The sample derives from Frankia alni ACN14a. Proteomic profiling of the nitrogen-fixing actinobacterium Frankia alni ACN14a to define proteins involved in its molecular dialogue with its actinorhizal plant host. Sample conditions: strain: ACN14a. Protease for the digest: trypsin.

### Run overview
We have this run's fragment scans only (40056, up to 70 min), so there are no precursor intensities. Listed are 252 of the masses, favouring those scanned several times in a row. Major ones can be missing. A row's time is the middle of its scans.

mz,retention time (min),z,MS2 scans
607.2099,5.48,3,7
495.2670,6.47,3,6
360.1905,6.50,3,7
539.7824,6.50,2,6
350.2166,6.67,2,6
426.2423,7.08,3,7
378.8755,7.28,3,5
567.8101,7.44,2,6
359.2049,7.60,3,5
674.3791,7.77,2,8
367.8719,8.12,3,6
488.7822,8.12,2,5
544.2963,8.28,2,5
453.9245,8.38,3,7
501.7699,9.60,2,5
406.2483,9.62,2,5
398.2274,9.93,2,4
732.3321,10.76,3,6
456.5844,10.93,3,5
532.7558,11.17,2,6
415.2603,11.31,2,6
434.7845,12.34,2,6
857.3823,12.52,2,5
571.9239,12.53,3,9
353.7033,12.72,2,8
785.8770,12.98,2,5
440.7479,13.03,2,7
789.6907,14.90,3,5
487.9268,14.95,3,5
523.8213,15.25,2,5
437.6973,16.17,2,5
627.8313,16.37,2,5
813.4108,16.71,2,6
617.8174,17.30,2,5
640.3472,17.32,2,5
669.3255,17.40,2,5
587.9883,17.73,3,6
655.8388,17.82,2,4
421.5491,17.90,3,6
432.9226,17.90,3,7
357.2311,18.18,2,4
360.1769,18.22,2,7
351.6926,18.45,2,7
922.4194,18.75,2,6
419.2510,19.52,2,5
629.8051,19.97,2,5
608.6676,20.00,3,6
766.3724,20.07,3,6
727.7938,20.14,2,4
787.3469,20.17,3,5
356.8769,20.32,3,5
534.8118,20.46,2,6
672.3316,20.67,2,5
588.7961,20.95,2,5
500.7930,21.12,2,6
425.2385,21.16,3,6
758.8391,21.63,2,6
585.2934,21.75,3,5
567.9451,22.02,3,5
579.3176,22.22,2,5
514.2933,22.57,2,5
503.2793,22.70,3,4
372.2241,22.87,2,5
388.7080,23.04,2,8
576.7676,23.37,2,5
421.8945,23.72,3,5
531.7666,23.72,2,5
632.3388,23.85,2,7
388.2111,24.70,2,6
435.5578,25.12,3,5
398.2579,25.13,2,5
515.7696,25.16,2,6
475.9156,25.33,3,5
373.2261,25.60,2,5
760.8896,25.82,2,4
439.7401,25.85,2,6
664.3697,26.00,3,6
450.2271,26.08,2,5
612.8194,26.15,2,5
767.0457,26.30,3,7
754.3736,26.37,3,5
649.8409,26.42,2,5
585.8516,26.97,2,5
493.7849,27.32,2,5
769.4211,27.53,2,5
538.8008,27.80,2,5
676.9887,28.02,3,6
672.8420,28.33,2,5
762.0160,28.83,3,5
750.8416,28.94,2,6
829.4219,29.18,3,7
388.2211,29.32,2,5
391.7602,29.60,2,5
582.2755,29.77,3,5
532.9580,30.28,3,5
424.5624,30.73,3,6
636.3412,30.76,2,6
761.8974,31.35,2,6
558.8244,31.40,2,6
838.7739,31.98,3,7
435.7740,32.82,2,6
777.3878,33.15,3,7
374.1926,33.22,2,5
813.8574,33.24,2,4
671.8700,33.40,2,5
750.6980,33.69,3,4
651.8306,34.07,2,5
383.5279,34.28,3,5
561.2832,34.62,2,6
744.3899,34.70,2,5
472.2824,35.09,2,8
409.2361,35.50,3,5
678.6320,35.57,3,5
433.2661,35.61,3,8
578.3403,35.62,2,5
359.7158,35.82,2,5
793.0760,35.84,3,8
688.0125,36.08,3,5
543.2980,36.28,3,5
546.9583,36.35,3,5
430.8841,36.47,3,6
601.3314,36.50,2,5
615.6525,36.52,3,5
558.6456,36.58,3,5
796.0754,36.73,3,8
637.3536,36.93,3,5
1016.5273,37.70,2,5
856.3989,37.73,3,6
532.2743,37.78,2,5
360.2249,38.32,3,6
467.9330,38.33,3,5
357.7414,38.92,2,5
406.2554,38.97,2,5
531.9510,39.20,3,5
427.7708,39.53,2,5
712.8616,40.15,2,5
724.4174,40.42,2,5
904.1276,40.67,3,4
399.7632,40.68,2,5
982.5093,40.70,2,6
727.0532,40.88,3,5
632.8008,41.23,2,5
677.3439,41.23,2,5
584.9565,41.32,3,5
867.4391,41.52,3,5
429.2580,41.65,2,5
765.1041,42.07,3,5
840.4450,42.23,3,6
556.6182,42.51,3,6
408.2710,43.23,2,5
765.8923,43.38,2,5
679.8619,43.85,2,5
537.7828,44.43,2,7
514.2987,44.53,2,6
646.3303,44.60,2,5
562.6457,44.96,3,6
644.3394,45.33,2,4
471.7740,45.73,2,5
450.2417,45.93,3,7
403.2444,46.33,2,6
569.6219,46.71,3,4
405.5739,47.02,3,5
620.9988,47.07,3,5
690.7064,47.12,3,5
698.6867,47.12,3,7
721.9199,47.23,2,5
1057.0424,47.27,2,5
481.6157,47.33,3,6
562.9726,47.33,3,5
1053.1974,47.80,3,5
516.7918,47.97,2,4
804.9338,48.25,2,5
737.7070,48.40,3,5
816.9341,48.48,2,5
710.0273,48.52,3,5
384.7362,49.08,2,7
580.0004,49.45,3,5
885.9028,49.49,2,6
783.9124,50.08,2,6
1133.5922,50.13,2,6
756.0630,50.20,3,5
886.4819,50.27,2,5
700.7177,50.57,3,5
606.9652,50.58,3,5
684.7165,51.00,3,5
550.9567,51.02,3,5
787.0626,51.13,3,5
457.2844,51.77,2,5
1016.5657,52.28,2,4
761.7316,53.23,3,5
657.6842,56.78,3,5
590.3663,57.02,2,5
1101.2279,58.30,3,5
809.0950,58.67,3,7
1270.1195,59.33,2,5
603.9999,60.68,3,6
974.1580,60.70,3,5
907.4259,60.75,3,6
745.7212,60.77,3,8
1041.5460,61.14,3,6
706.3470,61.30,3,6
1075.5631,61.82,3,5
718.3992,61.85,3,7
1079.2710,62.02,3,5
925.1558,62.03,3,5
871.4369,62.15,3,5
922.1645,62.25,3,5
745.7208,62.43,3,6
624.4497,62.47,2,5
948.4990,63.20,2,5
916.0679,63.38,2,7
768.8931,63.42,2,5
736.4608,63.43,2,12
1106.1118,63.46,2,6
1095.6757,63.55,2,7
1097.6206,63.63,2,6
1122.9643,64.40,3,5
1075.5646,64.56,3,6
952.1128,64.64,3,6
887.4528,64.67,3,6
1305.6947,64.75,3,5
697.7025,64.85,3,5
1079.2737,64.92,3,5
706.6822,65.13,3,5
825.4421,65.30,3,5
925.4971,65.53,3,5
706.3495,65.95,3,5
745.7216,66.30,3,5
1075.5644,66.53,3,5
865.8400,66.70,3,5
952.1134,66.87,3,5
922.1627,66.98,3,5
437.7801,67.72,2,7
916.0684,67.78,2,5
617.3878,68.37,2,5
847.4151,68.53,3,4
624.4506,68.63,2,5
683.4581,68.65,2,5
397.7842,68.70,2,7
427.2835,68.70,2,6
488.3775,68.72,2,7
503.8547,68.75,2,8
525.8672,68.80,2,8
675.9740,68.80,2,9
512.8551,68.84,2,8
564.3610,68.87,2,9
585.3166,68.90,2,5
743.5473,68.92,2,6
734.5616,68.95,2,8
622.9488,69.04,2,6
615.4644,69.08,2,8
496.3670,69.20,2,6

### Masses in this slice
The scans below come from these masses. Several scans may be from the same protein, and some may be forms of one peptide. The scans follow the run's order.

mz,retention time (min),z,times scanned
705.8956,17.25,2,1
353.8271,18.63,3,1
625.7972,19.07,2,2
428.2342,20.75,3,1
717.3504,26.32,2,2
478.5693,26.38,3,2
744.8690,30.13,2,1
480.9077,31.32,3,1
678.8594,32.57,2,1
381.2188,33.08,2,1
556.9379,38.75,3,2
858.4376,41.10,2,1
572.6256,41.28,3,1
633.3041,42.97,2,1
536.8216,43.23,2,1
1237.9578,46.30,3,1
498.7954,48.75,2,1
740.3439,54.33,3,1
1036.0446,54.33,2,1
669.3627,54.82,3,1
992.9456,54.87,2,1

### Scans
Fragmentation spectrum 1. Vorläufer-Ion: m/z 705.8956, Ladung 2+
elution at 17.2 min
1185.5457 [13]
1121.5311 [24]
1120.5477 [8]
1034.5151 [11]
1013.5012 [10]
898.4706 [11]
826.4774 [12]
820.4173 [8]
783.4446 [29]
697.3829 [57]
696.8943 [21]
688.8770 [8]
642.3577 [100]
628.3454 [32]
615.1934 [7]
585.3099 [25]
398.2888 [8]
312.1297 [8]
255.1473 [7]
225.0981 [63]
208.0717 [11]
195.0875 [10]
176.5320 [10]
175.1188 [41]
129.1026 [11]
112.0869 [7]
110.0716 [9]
Best match: KLRDDVVPQANR (confidence 90%)
Source protein: Integral membrane export protein (FRAAL1424, Q0RQU1)
Peak labels: 175.1188 = y1; 585.3099 = y5; 783.4446 = y7; 898.4706 = y8; 1013.5012 = y9; 398.2888 = b3; 628.3454 = b5; 826.4774 = b7; 696.8943 = parent-18^2; 697.3829 = parent-17^2; 112.0869 = imm. R-17

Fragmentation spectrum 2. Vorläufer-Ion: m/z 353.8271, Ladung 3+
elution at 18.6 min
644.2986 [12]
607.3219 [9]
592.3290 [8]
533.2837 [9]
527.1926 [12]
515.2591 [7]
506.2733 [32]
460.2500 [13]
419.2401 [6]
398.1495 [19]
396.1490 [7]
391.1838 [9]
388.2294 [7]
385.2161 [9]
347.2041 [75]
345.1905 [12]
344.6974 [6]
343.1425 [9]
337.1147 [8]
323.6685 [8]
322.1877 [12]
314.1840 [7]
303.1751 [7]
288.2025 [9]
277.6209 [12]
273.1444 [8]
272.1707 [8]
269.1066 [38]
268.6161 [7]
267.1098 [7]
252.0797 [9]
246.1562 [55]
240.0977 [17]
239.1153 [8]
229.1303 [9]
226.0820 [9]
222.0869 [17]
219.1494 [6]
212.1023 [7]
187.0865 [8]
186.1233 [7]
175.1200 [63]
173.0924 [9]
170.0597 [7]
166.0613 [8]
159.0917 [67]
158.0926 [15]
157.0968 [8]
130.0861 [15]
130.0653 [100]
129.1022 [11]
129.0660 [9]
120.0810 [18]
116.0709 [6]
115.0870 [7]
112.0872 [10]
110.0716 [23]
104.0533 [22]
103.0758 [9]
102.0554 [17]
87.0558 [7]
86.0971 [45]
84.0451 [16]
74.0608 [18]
Best match: MHEEWTAR (confidence 99%)
Source protein: Integral membrane export protein (FRAAL1424, Q0RQU1)
Peak labels: 175.1200 = y1; 246.1562 = y2; 347.2041 = y3; 533.2837 = y4; 269.1066 = b2; 398.1495 = b3; 527.1926 = b4; 158.0926 = y1-17; 229.1303 = y2-17; 396.1490 = internal HEE; 74.0608 = imm. T; 84.0451 = imm. E-18; 102.0554 = imm. E; 104.0533 = imm. M; 110.0716 = imm. H; 112.0872 = imm. R-17; 159.0917 = imm. W

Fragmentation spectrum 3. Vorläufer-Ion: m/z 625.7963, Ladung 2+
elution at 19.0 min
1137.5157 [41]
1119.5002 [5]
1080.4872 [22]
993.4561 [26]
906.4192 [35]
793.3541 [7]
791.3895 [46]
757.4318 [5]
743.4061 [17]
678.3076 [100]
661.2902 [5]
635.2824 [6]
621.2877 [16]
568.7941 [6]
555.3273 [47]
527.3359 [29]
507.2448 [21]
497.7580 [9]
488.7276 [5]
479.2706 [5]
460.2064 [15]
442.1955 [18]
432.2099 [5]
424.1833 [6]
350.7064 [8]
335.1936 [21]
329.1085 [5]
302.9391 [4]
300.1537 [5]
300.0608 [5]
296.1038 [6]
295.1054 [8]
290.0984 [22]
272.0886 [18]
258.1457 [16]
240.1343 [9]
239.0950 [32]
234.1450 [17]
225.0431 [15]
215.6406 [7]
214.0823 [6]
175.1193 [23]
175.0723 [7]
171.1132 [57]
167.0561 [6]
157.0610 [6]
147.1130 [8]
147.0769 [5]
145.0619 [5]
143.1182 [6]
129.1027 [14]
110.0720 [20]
Best match: LGSSDLGNGDTSK (confidence 99%)
Source protein: Integral membrane export protein (FRAAL1424, Q0RQU1)
Peak labels: 147.1130 = y1; 234.1450 = y2; 335.1936 = y3; 507.2448 = y5; 621.2877 = y6; 678.3076 = y7; 791.3895 = y8; 906.4192 = y9; 993.4561 = y10; 1080.4872 = y11; 1137.5157 = y12; 171.1132 = b2; 258.1457 = b3; 460.2064 = b5; 129.1027 = y1-18; 432.2099 = y4-18; 661.2902 = y7-17; 1119.5002 = y12-18; 240.1343 = b3-18; 442.1955 = b5-18; 143.1182 = a2; 145.0619 = internal GS; 147.0769 = internal SS-28; 157.0610 = internal SS-18; 175.0723 = internal SS; 272.0886 = internal SSD-18; 290.0984 = internal SSD

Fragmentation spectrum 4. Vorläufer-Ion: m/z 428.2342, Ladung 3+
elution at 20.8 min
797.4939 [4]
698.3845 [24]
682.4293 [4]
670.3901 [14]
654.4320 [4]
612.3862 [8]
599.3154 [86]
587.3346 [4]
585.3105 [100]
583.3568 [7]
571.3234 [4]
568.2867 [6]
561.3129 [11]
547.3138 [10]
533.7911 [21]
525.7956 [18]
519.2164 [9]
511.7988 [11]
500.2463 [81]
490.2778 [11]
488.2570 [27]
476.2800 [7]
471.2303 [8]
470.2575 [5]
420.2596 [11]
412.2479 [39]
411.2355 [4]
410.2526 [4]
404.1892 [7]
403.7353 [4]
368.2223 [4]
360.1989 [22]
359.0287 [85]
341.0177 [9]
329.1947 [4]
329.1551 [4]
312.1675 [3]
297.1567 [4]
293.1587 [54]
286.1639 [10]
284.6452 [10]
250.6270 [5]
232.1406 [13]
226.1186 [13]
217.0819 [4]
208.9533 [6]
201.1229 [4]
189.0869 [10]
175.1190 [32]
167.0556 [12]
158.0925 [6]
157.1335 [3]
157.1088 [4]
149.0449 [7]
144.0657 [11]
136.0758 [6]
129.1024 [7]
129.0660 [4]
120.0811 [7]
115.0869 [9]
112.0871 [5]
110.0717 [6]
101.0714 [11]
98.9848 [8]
Against scan 1, the neutral mass is about 128.10 Da lighter. The peaks in common include that scan's y1 and y5. Moved by the same mass: that scan's b5 to 500.2463 (b4 here), b7 to 698.3845 (b6 here).
Best match: LRDDVVPQANR (confidence 99%)
Source protein: Integral membrane export protein (FRAAL1424, Q0RQU1)
Peak labels: 175.1190 = y1; 360.1989 = y3; 488.2570 = y4; 585.3105 = y5; 293.1587 = y5^2; 500.2463 = b4; 250.6270 = b4^2; 599.3154 = b5; 698.3845 = b6; 157.1088 = y1-18; 158.0925 = y1-17; 471.2303 = y4-17; 568.2867 = y5-17; 284.6452 = y5-17^2; 571.3234 = a5; 670.3901 = a6; 226.1186 = internal PQ; 297.1567 = internal PQA; 101.0714 = imm. Q; 112.0871 = imm. R-17

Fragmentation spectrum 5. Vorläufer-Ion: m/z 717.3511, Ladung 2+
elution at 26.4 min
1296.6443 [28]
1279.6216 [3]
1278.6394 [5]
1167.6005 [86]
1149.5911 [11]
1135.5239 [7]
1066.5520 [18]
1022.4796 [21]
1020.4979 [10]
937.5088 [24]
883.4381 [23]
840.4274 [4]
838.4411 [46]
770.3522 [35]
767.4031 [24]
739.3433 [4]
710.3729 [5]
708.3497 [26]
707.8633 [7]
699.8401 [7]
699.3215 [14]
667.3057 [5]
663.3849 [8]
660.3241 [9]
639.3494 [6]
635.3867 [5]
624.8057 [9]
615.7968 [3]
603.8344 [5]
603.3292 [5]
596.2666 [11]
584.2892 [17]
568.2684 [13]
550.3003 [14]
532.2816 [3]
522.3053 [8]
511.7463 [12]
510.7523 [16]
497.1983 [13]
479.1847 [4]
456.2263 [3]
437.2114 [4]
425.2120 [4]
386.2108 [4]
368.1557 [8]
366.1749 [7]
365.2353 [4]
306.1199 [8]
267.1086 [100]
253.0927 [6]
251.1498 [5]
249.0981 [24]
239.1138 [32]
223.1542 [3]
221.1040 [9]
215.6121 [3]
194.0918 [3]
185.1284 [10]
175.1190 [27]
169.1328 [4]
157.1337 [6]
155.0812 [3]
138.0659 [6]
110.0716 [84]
Best match: HETEVAGATISYR (confidence 90%)
Source protein: Epoxide hydrolase (FRAAL0502, Q0RTC4)
Peak labels: 175.1190 = y1; 425.2120 = y3; 639.3494 = y5; 767.4031 = y7; 838.4411 = y8; 937.5088 = y9; 1066.5520 = y10; 1167.6005 = y11; 1296.6443 = y12; 267.1086 = b2; 368.1557 = b3; 497.1983 = b4; 596.2666 = b5; 667.3057 = b6; 1149.5911 = y11-18; 1278.6394 = y12-18; 1279.6216 = y12-17; 249.0981 = b2-18; 479.1847 = b4-18; 239.1138 = a2; 568.2684 = a5; 708.3497 = parent-18^2; 110.0716 = imm. H

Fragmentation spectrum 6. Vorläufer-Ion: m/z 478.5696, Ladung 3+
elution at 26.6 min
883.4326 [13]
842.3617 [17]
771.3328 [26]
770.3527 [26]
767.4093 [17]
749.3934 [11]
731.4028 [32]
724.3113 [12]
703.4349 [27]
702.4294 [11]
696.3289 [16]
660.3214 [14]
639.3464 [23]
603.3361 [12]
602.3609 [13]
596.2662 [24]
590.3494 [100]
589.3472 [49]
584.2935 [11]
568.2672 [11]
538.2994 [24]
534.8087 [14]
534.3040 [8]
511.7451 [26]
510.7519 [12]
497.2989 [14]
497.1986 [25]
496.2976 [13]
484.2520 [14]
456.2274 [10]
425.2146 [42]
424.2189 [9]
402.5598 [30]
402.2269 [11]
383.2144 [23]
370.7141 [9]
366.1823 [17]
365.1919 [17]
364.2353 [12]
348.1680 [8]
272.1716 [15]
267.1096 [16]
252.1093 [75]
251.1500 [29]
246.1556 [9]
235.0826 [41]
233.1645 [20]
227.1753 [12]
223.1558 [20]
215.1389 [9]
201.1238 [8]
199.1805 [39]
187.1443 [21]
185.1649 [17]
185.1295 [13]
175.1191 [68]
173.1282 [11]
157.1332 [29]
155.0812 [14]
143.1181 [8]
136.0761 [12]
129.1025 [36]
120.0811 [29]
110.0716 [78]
The same neutral mass as scan 5, in a different charge state and at about the same time. Shared peaks include that scan's b2, b4, b5, y1, y3, y5 and y7.
Best match: HETEVAGATISYR (confidence 90%)
Source protein: Epoxide hydrolase (FRAAL0502, Q0RTC4)
Peak labels: 175.1191 = y1; 425.2146 = y3; 538.2994 = y4; 639.3464 = y5; 767.4093 = y7; 267.1096 = b2; 497.1986 = b4; 596.2662 = b5; 749.3934 = y7-18; 110.0716 = imm. H; 136.0761 = imm. Y

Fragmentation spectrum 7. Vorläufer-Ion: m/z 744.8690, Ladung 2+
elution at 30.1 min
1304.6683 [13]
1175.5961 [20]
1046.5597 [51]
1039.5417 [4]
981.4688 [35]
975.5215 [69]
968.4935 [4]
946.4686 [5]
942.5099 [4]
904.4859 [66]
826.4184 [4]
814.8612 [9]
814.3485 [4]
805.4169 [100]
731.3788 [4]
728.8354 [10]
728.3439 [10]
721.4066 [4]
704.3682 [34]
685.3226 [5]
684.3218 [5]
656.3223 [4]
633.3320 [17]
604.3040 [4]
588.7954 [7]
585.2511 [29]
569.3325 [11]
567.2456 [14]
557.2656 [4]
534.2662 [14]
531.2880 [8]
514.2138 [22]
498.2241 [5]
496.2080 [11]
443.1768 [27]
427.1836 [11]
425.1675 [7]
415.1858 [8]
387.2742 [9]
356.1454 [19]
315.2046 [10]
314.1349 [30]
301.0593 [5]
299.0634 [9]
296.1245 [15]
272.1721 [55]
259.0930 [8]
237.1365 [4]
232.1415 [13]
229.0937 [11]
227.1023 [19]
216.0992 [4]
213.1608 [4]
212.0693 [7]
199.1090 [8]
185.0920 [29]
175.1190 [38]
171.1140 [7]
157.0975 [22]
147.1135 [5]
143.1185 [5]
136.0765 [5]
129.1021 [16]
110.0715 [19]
Best match: SPEEAAVTAVNTSGR (confidence 99%)
Source protein: Integral membrane export protein (FRAAL1424, Q0RQU1)
Peak labels: 175.1190 = y1; 232.1415 = y2; 534.2662 = y5; 633.3320 = y6; 704.3682 = y7; 805.4169 = y8; 904.4859 = y9; 975.5215 = y10; 1046.5597 = y11; 1175.5961 = y12; 185.0920 = b2; 314.1349 = b3; 443.1768 = b4; 514.2138 = b5; 585.2511 = b6; 684.3218 = b7; 296.1245 = b3-18; 425.1675 = b4-18; 496.2080 = b5-18; 567.2456 = b6-18; 157.0975 = a2; 415.1858 = a4; 656.3223 = a7; 143.1185 = internal AV-28; 171.1140 = internal AV; 199.1090 = internal PE-28; 216.0992 = internal NT; 227.1023 = internal PE; 259.0930 = internal EE; 356.1454 = internal PEE; 427.1836 = internal PEEA

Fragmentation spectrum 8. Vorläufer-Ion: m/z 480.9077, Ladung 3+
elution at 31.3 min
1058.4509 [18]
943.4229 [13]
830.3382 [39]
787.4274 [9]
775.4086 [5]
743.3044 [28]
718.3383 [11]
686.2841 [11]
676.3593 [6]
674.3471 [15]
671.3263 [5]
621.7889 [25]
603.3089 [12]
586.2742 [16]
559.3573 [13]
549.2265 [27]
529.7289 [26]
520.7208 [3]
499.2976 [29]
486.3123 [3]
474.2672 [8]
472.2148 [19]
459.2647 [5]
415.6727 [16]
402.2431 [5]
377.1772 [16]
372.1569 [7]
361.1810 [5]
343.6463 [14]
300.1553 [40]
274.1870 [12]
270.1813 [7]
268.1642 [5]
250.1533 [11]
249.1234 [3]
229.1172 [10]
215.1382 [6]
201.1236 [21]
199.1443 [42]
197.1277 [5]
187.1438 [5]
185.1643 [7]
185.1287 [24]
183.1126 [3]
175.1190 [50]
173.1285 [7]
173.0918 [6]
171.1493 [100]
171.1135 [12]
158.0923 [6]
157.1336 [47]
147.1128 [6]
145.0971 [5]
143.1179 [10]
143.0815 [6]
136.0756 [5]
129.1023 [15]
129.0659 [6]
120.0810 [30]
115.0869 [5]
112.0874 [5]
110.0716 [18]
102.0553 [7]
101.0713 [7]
Best match: VVALDLSGHGDSDR (confidence 99%)
Source protein: Epoxide hydrolase (FRAAL0502, Q0RTC4)
Peak labels: 175.1190 = y1; 377.1772 = y3; 549.2265 = y5; 686.2841 = y6; 343.6463 = y6^2; 743.3044 = y7; 372.1569 = y7^2; 830.3382 = y8; 415.6727 = y8^2; 943.4229 = y9; 472.2148 = y9^2; 1058.4509 = y10; 529.7289 = y10^2; 586.2742 = y11^2; 621.7889 = y12^2; 671.3263 = y13^2; 199.1443 = b2; 270.1813 = b3; 158.0923 = y1-17; 520.7208 = y10-18^2; 171.1493 = a2; 143.1179 = internal VA-28; 157.1336 = internal AL-28; 171.1135 = internal VA; 173.1285 = internal LS-28; 183.1126 = internal LS-18; 185.1287 = internal AL; 201.1236 = internal LS; 229.1172 = internal LD; 300.1553 = internal ALD; 110.0716 = imm. H; 112.0874 = imm. R-17

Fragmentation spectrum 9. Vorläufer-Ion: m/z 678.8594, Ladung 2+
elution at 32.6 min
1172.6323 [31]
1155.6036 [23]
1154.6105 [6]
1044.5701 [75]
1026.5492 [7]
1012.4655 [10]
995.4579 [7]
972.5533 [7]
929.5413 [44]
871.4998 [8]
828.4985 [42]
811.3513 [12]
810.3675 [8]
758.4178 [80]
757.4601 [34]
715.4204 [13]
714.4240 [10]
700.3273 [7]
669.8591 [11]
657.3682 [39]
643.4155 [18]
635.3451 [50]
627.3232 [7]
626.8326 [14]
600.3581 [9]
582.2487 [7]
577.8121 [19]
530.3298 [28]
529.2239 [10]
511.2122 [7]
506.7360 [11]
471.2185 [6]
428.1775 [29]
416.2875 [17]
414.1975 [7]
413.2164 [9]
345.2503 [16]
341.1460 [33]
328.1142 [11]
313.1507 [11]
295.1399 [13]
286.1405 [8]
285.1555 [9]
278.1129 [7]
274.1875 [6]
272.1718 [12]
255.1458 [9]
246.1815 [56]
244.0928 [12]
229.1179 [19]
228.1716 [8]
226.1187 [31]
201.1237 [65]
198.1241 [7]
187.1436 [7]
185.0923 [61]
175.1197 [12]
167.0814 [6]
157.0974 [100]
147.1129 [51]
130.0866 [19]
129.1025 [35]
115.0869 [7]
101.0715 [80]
Best match: SPQDTANLNAVVK (confidence 99%)
Source protein: Integral membrane export protein (FRAAL1424, Q0RQU1)
Peak labels: 147.1129 = y1; 246.1815 = y2; 345.2503 = y3; 416.2875 = y4; 530.3298 = y5; 643.4155 = y6; 757.4601 = y7; 828.4985 = y8; 929.5413 = y9; 1044.5701 = y10; 1172.6323 = y11; 635.3451 = y12^2; 185.0923 = b2; 313.1507 = b3; 428.1775 = b4; 529.2239 = b5; 1012.4655 = b10; 129.1025 = y1-18; 130.0866 = y1-17; 228.1716 = y2-18; 1154.6105 = y11-18; 1155.6036 = y11-17; 577.8121 = y11-18^2; 626.8326 = y12-17^2; 167.0814 = b2-18; 295.1399 = b3-18; 511.2122 = b5-18; 582.2487 = b6-18; 810.3675 = b8-17; 157.0974 = a2; 285.1555 = a3; 669.8591 = parent-18^2; 198.1241 = internal PQ-28; 226.1187 = internal PQ; 244.0928 = internal QD; 341.1460 = internal PQD; 413.2164 = internal ANLN; 101.0715 = imm. Q
Likely co-fragmented peptide: DLGTGKEQSM[Oxidation]TITGGSALPR/3 at m/z 679.01, with 175.1197 = y1; 229.1179 = b2; 272.1718 = y2; 286.1405 = b3; 657.3682 = y7; 758.4178 = y8; 871.4998 = y9; 972.5533 = y10

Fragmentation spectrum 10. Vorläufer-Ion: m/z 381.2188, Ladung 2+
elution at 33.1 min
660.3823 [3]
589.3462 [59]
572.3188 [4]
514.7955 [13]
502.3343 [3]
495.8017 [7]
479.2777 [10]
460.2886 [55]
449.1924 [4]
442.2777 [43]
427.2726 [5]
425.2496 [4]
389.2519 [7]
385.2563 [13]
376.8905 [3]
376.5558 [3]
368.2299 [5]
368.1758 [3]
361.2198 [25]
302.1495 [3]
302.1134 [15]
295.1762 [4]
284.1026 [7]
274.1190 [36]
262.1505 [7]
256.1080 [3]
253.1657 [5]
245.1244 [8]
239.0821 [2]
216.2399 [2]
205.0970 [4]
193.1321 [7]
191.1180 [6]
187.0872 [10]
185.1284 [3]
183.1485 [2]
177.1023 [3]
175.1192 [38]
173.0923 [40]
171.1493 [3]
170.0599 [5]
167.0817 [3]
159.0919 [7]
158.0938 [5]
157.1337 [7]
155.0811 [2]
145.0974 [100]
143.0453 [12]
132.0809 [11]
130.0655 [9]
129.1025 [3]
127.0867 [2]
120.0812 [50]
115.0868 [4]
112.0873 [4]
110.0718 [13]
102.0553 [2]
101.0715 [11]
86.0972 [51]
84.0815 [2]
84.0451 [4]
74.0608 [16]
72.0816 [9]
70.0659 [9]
Best match: TAFGPLR (confidence 99%)
Source protein: Epoxide hydrolase (FRAAL0502, Q0RTC4)
Peak labels: 175.1192 = y1; 385.2563 = y3; 442.2777 = y4; 589.3462 = y5; 295.1762 = y5^2; 660.3823 = y6; 173.0923 = b2; 158.0938 = y1-17; 368.2299 = y3-17; 425.2496 = y4-17; 572.3188 = y5-17; 155.0811 = b2-18; 302.1495 = b3-18; 74.0608 = a1; 145.0974 = a2; 177.1023 = internal FG-28; 205.0970 = internal FG; 70.0659 = imm. P; 86.0972 = imm. L/I; 112.0873 = imm. R-17; 120.0812 = imm. F

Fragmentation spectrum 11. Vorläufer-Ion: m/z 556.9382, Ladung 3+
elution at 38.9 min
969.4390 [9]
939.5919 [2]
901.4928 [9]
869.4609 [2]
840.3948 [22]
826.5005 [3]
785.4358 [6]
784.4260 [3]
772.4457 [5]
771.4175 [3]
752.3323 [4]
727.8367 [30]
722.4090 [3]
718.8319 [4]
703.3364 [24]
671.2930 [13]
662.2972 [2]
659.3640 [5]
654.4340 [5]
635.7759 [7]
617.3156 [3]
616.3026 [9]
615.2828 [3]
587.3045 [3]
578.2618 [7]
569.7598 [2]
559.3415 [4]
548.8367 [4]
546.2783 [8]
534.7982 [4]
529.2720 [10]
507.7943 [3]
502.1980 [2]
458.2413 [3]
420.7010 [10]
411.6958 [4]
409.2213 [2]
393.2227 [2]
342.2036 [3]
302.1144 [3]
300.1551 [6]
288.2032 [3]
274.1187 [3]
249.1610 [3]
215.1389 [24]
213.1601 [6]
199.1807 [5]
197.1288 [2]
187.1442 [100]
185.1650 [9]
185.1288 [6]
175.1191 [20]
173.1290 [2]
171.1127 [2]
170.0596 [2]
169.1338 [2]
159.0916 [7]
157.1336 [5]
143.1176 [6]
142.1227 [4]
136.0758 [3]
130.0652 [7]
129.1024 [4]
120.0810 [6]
Best match: TILADWEHSSPQER (confidence 99%)
Source protein: Epoxide hydrolase (FRAAL0502, Q0RTC4)
Peak labels: 175.1191 = y1; 529.2720 = y4; 616.3026 = y5; 703.3364 = y6; 840.3948 = y7; 420.7010 = y7^2; 969.4390 = y8; 578.2618 = y9^2; 635.7759 = y10^2; 671.2930 = y11^2; 727.8367 = y12^2; 215.1389 = b2; 411.6958 = y7-18^2; 718.8319 = y12-18^2; 197.1288 = b2-18; 187.1442 = a2; 157.1336 = internal LA-28; 185.1288 = internal LA; 274.1187 = internal DW-28; 300.1551 = internal LAD; 302.1144 = internal DW; 159.0916 = imm. W

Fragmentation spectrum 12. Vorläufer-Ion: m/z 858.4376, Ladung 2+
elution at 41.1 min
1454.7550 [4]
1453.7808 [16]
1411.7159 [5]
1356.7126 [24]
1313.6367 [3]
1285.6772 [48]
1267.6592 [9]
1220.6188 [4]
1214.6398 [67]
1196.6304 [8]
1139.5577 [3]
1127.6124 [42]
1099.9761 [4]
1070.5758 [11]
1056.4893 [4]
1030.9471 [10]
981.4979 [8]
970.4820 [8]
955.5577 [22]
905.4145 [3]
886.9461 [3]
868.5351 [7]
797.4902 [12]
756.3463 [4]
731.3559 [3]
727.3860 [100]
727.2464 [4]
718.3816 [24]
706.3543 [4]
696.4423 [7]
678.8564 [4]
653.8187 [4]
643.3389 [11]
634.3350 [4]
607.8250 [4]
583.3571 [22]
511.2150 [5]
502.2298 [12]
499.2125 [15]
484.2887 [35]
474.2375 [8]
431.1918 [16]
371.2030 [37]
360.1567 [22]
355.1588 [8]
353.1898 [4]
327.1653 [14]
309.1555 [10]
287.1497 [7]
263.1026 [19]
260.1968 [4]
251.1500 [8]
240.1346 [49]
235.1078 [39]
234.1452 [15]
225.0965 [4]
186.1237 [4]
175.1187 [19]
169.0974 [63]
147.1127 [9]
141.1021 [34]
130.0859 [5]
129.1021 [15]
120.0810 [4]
Best match: DFPAASGDSATIVLHSK (confidence 99%)
Source protein: Integral membrane export protein (FRAAL1424, Q0RQU1)
Peak labels: 147.1127 = y1; 234.1452 = y2; 371.2030 = y3; 484.2887 = y4; 583.3571 = y5; 696.4423 = y6; 797.4902 = y7; 868.5351 = y8; 955.5577 = y9; 1070.5758 = y10; 1127.6124 = y11; 1214.6398 = y12; 607.8250 = y12^2; 1285.6772 = y13; 643.3389 = y13^2; 1356.7126 = y14; 678.8564 = y14^2; 1453.7808 = y15; 727.3860 = y15^2; 263.1026 = b2; 360.1567 = b3; 431.1918 = b4; 502.2298 = b5; 129.1021 = y1-18; 130.0859 = y1-17; 353.1898 = y3-18; 1196.6304 = y12-18; 1267.6592 = y13-18; 634.3350 = y13-18^2; 718.3816 = y15-18^2; 235.1078 = a2; 474.2375 = a5; 141.1021 = internal PA-28; 169.0974 = internal PA; 225.0965 = internal HS; 240.1346 = internal PAA; 251.1500 = internal LH; 327.1653 = internal PAAS; 499.2125 = internal PAASGD; 120.0810 = imm. F

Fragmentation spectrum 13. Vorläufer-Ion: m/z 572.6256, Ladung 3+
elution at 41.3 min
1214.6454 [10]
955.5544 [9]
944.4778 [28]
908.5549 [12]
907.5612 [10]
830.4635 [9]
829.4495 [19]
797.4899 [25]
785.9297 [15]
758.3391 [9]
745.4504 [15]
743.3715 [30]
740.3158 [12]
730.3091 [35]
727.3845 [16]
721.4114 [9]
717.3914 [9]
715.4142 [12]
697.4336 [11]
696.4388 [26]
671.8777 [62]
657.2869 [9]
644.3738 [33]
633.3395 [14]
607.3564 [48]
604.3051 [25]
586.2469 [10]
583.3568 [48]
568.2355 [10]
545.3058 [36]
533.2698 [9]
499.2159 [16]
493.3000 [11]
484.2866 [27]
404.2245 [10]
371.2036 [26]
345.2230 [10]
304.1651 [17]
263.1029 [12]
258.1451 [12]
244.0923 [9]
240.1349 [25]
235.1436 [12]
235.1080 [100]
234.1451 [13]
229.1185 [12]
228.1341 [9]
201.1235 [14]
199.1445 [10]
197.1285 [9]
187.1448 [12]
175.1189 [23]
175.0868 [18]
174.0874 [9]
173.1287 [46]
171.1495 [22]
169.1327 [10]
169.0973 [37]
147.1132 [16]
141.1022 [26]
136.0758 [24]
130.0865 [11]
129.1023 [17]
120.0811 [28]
The same neutral mass as scan 12, in a different charge state and at about the same time. Recurring here: that scan's y3, y4, y5, y6, y7, y9, y12 and y15^2.
Best match: DFPAASGDSATIVLHSK (confidence 99%)
Source protein: Integral membrane export protein (FRAAL1424, Q0RQU1)
Peak labels: 147.1132 = y1; 234.1451 = y2; 371.2036 = y3; 484.2866 = y4; 583.3568 = y5; 696.4388 = y6; 797.4899 = y7; 955.5544 = y9; 1214.6454 = y12; 727.3845 = y15^2; 263.1029 = b2; 129.1023 = y1-18; 130.0865 = y1-17; 235.1080 = a2; 240.1349 = internal PAA; 499.2159 = internal PAASGD; 120.0811 = imm. F

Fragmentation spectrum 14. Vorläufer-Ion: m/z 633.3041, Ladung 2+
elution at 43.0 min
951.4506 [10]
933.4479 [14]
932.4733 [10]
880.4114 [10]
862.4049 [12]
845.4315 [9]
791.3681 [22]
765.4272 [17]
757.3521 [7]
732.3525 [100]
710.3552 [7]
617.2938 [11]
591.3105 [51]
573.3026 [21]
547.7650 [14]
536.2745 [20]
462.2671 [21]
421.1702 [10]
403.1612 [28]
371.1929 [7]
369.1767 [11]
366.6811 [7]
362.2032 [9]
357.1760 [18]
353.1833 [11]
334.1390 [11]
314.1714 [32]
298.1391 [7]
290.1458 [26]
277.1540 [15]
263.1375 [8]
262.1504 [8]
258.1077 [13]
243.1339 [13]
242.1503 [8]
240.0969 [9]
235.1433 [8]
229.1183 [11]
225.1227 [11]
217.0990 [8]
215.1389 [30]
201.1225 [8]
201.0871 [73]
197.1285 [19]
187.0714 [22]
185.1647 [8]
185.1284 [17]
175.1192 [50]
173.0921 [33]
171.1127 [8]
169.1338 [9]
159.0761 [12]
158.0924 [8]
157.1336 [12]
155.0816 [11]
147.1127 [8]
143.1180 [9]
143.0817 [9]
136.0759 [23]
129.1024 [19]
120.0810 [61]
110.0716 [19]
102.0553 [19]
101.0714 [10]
Best match: DAFSLPGTDSQK (confidence 99%)
Source protein: Integral membrane export protein (FRAAL1424, Q0RQU1)
Peak labels: 147.1127 = y1; 362.2032 = y3; 732.3525 = y7; 366.6811 = y7^2; 845.4315 = y8; 932.4733 = y9; 187.0714 = b2; 334.1390 = b3; 421.1702 = b4; 129.1024 = y1-18; 617.2938 = y6-18; 403.1612 = b4-18; 159.0761 = a2; 101.0714 = imm. Q; 120.0810 = imm. F

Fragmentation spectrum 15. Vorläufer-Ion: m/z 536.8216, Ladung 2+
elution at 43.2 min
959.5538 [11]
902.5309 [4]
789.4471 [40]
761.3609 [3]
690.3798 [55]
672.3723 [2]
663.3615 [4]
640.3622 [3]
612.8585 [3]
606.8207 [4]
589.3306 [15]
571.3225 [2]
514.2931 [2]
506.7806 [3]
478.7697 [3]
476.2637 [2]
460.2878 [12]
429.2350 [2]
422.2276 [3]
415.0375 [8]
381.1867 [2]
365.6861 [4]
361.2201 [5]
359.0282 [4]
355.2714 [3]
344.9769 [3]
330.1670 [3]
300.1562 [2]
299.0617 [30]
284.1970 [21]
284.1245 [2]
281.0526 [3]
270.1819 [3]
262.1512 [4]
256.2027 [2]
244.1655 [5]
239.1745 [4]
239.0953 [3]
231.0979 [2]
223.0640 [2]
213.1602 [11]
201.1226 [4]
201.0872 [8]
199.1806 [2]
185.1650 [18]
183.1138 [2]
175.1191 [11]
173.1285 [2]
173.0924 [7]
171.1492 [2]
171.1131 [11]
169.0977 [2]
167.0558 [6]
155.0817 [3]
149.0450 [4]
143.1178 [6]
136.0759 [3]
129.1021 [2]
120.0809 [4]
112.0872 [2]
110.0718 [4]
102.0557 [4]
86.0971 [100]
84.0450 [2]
Best match: LGIVTEVVSR (confidence 99%)
Source protein: Enoyl-CoA hydratase/isomerase (FRAAL3397, Q0RKB7)
Peak labels: 175.1191 = y1; 262.1512 = y2; 361.2201 = y3; 460.2878 = y4; 589.3306 = y5; 690.3798 = y6; 789.4471 = y7; 902.5309 = y8; 959.5538 = y9; 171.1131 = b2; 284.1970 = b3; 571.3225 = y5-18; 672.3723 = y6-18; 143.1178 = a2; 256.2027 = a3; 173.1285 = internal VT-28; 183.1138 = internal VT-18; 185.1650 = internal IV-28; 201.1226 = internal VT; 213.1602 = internal IV; 231.0979 = internal TE; 270.1819 = internal GIV; 330.1670 = internal VTE; 429.2350 = internal VTEV; 84.0450 = imm. E-18; 86.0971 = imm. L/I; 102.0557 = imm. E; 112.0872 = imm. R-17

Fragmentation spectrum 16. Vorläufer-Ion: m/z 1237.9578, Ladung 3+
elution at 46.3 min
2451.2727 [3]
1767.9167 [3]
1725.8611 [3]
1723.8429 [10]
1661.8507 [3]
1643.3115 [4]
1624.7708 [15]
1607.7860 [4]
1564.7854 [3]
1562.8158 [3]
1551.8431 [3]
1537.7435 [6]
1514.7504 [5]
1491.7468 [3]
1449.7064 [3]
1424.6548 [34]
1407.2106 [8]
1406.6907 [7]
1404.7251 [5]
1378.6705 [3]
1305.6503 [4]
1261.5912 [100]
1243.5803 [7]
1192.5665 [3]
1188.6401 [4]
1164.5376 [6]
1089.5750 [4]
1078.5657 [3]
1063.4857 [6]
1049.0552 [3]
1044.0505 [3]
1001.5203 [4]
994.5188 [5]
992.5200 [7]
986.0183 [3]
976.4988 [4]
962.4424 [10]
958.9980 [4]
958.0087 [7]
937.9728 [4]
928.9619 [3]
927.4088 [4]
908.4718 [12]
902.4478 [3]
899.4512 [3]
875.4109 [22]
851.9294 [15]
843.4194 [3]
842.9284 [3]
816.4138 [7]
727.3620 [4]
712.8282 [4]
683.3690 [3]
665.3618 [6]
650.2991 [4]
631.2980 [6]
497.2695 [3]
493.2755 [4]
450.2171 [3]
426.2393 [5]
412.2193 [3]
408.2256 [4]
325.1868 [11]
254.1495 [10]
Best match: ATPGVASVSEPRPSPNGQAAIVSLYPTTSPQAEDTSK isolated at M+1 (confidence 90%)
Source protein: Integral membrane export protein (FRAAL1424, Q0RQU1)
Peak labels: 450.2171 = y4; 650.2991 = y6; 875.4109 = y8; 962.4424 = y9; 1063.4857 = y10; 1164.5376 = y11; 1261.5912 = y12; 631.2980 = y12^2; 1424.6548 = y13; 712.8282 = y13^2; 1537.7435 = y14; 1624.7708 = y15; 1723.8429 = y16; 1406.6907 = y27^2; 1514.7504 = y29^2; 1607.7860 = y31^2; 1643.3115 = y32^2; 426.2393 = b5; 497.2695 = b6; 683.3690 = b8; 899.4512 = b10; 902.4478 = b19^2; 937.9728 = b20^2; 994.5188 = b21^2; 1044.0505 = b22^2; 1243.5803 = y12-18; 408.2256 = b5-18; 665.3618 = b8-18; 928.9619 = b20-18^2; 986.0183 = b21-17^2; 1078.5657 = b23-18^2; 254.1495 = internal PGV; 325.1868 = internal PGVA; 412.2193 = internal PGVAS

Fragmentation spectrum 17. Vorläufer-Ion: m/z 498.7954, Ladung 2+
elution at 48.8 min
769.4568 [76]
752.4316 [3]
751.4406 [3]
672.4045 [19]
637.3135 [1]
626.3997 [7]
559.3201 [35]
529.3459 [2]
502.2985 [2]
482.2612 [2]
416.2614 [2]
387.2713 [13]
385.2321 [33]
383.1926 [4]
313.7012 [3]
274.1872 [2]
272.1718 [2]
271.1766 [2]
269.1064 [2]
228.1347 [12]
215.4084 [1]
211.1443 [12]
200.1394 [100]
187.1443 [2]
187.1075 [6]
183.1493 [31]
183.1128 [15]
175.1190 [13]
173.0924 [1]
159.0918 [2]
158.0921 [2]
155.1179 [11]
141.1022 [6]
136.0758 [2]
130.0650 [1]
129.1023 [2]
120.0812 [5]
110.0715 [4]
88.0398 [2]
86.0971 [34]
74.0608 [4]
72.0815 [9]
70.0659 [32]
Best match: NIPLGDVLR (confidence 99%)
Source protein: Enoyl-CoA hydratase/isomerase (FRAAL3397, Q0RKB7)
Peak labels: 175.1190 = y1; 387.2713 = y3; 502.2985 = y4; 559.3201 = y5; 672.4045 = y6; 769.4568 = y7; 385.2321 = y7^2; 228.1347 = b2; 158.0921 = y1-17; 271.1766 = y2-17; 751.4406 = y7-18; 752.4316 = y7-17; 200.1394 = a2; 183.1493 = internal IP-28; 211.1443 = internal IP; 383.1926 = internal PLGD; 482.2612 = internal PLGDV; 70.0659 = imm. P; 72.0815 = imm. V; 86.0971 = imm. L/I; 88.0398 = imm. D

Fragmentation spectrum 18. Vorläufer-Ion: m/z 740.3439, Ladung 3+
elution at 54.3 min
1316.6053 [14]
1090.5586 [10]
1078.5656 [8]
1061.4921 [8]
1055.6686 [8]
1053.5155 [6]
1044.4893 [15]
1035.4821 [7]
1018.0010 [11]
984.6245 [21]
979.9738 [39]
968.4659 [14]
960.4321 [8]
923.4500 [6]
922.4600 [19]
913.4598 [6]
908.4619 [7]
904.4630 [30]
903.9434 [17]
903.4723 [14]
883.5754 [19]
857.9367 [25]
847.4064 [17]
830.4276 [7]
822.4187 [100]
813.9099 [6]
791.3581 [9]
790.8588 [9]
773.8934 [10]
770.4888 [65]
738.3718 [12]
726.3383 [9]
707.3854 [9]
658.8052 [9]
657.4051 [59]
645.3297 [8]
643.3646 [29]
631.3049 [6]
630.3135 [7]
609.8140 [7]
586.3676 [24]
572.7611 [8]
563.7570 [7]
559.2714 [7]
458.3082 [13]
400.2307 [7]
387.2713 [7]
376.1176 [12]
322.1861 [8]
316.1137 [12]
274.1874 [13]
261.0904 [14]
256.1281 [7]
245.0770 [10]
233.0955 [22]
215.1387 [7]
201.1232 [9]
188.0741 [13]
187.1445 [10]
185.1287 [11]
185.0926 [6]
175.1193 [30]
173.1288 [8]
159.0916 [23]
Best match: MEDEAPAWFEAALDSRPQR (confidence 99%)
Source protein: Epoxide hydrolase (FRAAL0502, Q0RTC4)
Peak labels: 175.1193 = y1; 400.2307 = y3; 643.3646 = y5; 322.1861 = y5^2; 645.3297 = y11^2; 738.3718 = y12^2; 773.8934 = y13^2; 822.4187 = y14^2; 857.9367 = y15^2; 922.4600 = y16^2; 979.9738 = y17^2; 1044.4893 = y18^2; 261.0904 = b2; 376.1176 = b3; 813.9099 = y14-17^2; 913.4598 = y16-18^2; 1035.4821 = y18-18^2; 233.0955 = a2; 185.1287 = internal AL; 245.0770 = internal ED; 316.1137 = internal DEA; 159.0916 = imm. W

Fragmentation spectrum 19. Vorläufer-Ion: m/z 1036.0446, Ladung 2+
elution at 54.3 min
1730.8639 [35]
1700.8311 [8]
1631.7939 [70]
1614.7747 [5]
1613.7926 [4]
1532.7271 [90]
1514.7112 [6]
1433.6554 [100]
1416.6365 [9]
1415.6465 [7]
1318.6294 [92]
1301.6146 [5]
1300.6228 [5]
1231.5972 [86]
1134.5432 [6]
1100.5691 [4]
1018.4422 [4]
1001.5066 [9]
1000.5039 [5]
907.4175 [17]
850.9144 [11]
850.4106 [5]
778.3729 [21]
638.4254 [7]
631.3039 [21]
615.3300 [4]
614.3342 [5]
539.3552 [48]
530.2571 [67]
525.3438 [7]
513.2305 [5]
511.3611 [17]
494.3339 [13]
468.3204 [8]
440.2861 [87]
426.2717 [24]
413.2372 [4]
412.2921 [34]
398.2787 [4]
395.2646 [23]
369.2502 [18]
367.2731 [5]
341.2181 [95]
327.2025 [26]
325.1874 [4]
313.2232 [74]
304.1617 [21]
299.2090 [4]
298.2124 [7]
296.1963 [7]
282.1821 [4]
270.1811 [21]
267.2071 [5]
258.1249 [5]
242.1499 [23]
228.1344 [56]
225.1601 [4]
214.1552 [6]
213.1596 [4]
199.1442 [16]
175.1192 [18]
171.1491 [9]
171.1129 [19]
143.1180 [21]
Best match: VAGIVVVDSPVQEFTPEER (confidence 90%)
Source protein: Epoxide hydrolase (FRAAL0502, Q0RTC4)
Peak labels: 175.1192 = y1; 304.1617 = y2; 530.2571 = y4; 631.3039 = y5; 778.3729 = y6; 907.4175 = y7; 1134.5432 = y9; 1231.5972 = y10; 1318.6294 = y11; 1433.6554 = y12; 1532.7271 = y13; 1631.7939 = y14; 1730.8639 = y15; 171.1129 = b2; 228.1344 = b3; 341.2181 = b4; 440.2861 = b5; 539.3552 = b6; 638.4254 = b7; 513.2305 = y4-17; 1018.4422 = y8-17; 1300.6228 = y11-18; 1415.6465 = y12-18; 1416.6365 = y12-17; 1514.7112 = y13-18; 1613.7926 = y14-18; 1614.7747 = y14-17; 143.1180 = a2; 313.2232 = a4; 412.2921 = a5; 511.3611 = a6; 171.1491 = internal VV-28; 199.1442 = internal VV; 213.1596 = internal IV; 242.1499 = internal AGI; 270.1811 = internal GIV; 298.2124 = internal VVV; 325.1874 = internal PVQ; 369.2502 = internal GIVV; 413.2372 = internal VVVD

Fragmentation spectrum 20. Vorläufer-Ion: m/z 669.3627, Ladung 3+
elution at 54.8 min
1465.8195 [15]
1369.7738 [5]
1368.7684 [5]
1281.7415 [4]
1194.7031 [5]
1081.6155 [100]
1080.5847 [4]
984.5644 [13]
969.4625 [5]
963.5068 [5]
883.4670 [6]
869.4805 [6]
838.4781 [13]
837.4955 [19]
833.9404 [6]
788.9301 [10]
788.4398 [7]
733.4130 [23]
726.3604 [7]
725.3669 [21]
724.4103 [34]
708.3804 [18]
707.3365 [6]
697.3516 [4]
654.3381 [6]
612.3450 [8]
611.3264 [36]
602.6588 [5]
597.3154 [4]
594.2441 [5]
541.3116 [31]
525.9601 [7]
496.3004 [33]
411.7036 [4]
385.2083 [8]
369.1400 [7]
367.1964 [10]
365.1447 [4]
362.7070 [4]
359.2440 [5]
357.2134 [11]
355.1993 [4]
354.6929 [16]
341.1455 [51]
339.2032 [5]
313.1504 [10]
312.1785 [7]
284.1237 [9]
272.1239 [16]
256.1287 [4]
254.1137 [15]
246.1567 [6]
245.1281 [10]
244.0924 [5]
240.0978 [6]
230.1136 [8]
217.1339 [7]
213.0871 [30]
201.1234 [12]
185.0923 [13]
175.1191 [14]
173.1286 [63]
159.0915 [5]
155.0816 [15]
Best match: TVPDQPSSLPFIIDHIAR (confidence 99%)
Source protein: Epoxide hydrolase (FRAAL0502, Q0RTC4)
Peak labels: 175.1191 = y1; 246.1567 = y2; 359.2440 = y3; 496.3004 = y4; 611.3264 = y5; 724.4103 = y6; 362.7070 = y6^2; 837.4955 = y7; 984.5644 = y8; 1081.6155 = y9; 541.3116 = y9^2; 1194.7031 = y10; 1281.7415 = y11; 1368.7684 = y12; 1465.8195 = y13; 733.4130 = y13^2; 602.6588 = y16^3; 201.1234 = b2; 788.4398 = y14-18^2; 788.9301 = y14-17^2; 707.3365 = b7-18; 173.1286 = a2; 185.0923 = internal PS; 213.0871 = internal PD; 217.1339 = internal PF-28; 244.0924 = internal DQ; 245.1281 = internal PF; 254.1137 = internal PSS-18; 272.1239 = internal PSS; 313.1504 = internal QPS; 341.1455 = internal PDQ; 385.2083 = internal PSSL; 1369.7738 = y12 isotope

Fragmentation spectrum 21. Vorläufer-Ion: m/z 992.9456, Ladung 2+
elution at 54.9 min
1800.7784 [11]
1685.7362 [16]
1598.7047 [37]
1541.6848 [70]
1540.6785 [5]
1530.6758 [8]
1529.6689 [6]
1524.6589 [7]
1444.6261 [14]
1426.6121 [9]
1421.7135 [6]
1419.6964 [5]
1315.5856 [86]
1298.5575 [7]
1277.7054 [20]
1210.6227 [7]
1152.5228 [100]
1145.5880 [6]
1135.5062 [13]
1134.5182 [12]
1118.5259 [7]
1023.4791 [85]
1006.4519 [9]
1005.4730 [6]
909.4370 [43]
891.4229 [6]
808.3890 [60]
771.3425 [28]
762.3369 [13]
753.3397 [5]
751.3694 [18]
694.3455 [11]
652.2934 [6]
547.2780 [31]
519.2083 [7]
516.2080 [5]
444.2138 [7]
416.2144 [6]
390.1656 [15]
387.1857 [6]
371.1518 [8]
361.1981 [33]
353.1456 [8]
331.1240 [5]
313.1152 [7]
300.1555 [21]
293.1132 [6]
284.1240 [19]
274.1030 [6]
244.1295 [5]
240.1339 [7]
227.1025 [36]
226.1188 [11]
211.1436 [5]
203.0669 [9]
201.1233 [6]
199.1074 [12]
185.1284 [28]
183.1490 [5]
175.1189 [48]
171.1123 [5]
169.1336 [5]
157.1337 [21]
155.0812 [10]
Best match: LADSGPEYENTGGFWWR (confidence 99%)
Source protein: Integral membrane export protein (FRAAL1424, Q0RQU1)
Peak labels: 175.1189 = y1; 361.1981 = y2; 547.2780 = y3; 694.3455 = y4; 751.3694 = y5; 808.3890 = y6; 909.4370 = y7; 1023.4791 = y8; 1152.5228 = y9; 1315.5856 = y10; 1444.6261 = y11; 1541.6848 = y12; 771.3425 = y12^2; 1598.7047 = y13; 1685.7362 = y14; 185.1284 = b2; 300.1555 = b3; 387.1857 = b4; 444.2138 = b5; 891.4229 = y7-18; 1005.4730 = y8-18; 1006.4519 = y8-17; 1134.5182 = y9-18; 1135.5062 = y9-17; 1298.5575 = y10-17; 1426.6121 = y11-18; 1524.6589 = y12-17; 762.3369 = y12-18^2; 652.2934 = b7-18; 157.1337 = a2; 416.2144 = a5; 155.0812 = internal GP; 199.1074 = internal PE-28; 203.0669 = internal DS; 227.1025 = internal PE; 274.1030 = internal ADS; 284.1240 = internal GPE; 293.1132 = internal EY; 331.1240 = internal ADSG; 390.1656 = internal PEY; 519.2083 = internal PEYE

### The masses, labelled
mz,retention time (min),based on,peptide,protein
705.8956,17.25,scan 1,KLRDDVVPQANR,Integral membrane export protein (Q0RQU1)
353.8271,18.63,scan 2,MHEEWTAR,Integral membrane export protein (Q0RQU1)
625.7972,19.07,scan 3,LGSSDLGNGDTSK,Integral membrane export protein (Q0RQU1)
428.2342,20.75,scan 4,LRDDVVPQANR,Integral membrane export protein (Q0RQU1)
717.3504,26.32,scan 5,HETEVAGATISYR,Epoxide hydrolase (Q0RTC4)
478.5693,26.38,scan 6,HETEVAGATISYR,Epoxide hydrolase (Q0RTC4)
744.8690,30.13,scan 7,SPEEAAVTAVNTSGR,Integral membrane export protein (Q0RQU1)
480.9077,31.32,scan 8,VVALDLSGHGDSDR,Epoxide hydrolase (Q0RTC4)
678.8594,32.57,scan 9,SPQDTANLNAVVK,Integral membrane export protein (Q0RQU1)
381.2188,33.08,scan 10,TAFGPLR,Epoxide hydrolase (Q0RTC4)
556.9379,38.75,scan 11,TILADWEHSSPQER,Epoxide hydrolase (Q0RTC4)
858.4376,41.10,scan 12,DFPAASGDSATIVLHSK,Integral membrane export protein (Q0RQU1)
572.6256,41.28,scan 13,DFPAASGDSATIVLHSK,Integral membrane export protein (Q0RQU1)
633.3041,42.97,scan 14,DAFSLPGTDSQK,Integral membrane export protein (Q0RQU1)
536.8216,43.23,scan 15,LGIVTEVVSR,Enoyl-CoA hydratase/isomerase (Q0RKB7)
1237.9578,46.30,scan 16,ATPGVASVSEPRPSPNGQAAIVSLYPTTSPQAEDTSK isolated at M+1,Integral membrane export protein (Q0RQU1)
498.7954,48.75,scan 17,NIPLGDVLR,Enoyl-CoA hydratase/isomerase (Q0RKB7)
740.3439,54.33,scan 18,MEDEAPAWFEAALDSRPQR,Epoxide hydrolase (Q0RTC4)
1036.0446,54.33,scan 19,VAGIVVVDSPVQEFTPEER,Epoxide hydrolase (Q0RTC4)
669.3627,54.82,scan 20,TVPDQPSSLPFIIDHIAR,Epoxide hydrolase (Q0RTC4)
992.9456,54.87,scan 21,LADSGPEYENTGGFWWR,Integral membrane export protein (Q0RQU1)

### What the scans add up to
- Scans 1, 2, 3, 4, 7, 9, 12, 13, 14, 16 and 21: 10 peptides of Integral membrane export protein (FRAAL1424, Q0RQU1). These scans cover residues 39-50, 58-74, 261-275, 341-357, 389-401, 430-442, 446-482, 486-497 and 612-619 of its 762 residues.
- Scans 5, 6, 8, 10, 11, 18, 19 and 20: 7 peptides of Epoxide hydrolase (FRAAL0502, Q0RTC4). These scans cover residues 1-32, 68-81, 130-148, 154-160, 174-191 and 279-292 of its 294 residues.
- Scans 15 and 17: 2 peptides of Enoyl-CoA hydratase/isomerase (FRAAL3397, Q0RKB7). These scans cover residues 155-163 and 181-190 of its 259 residues.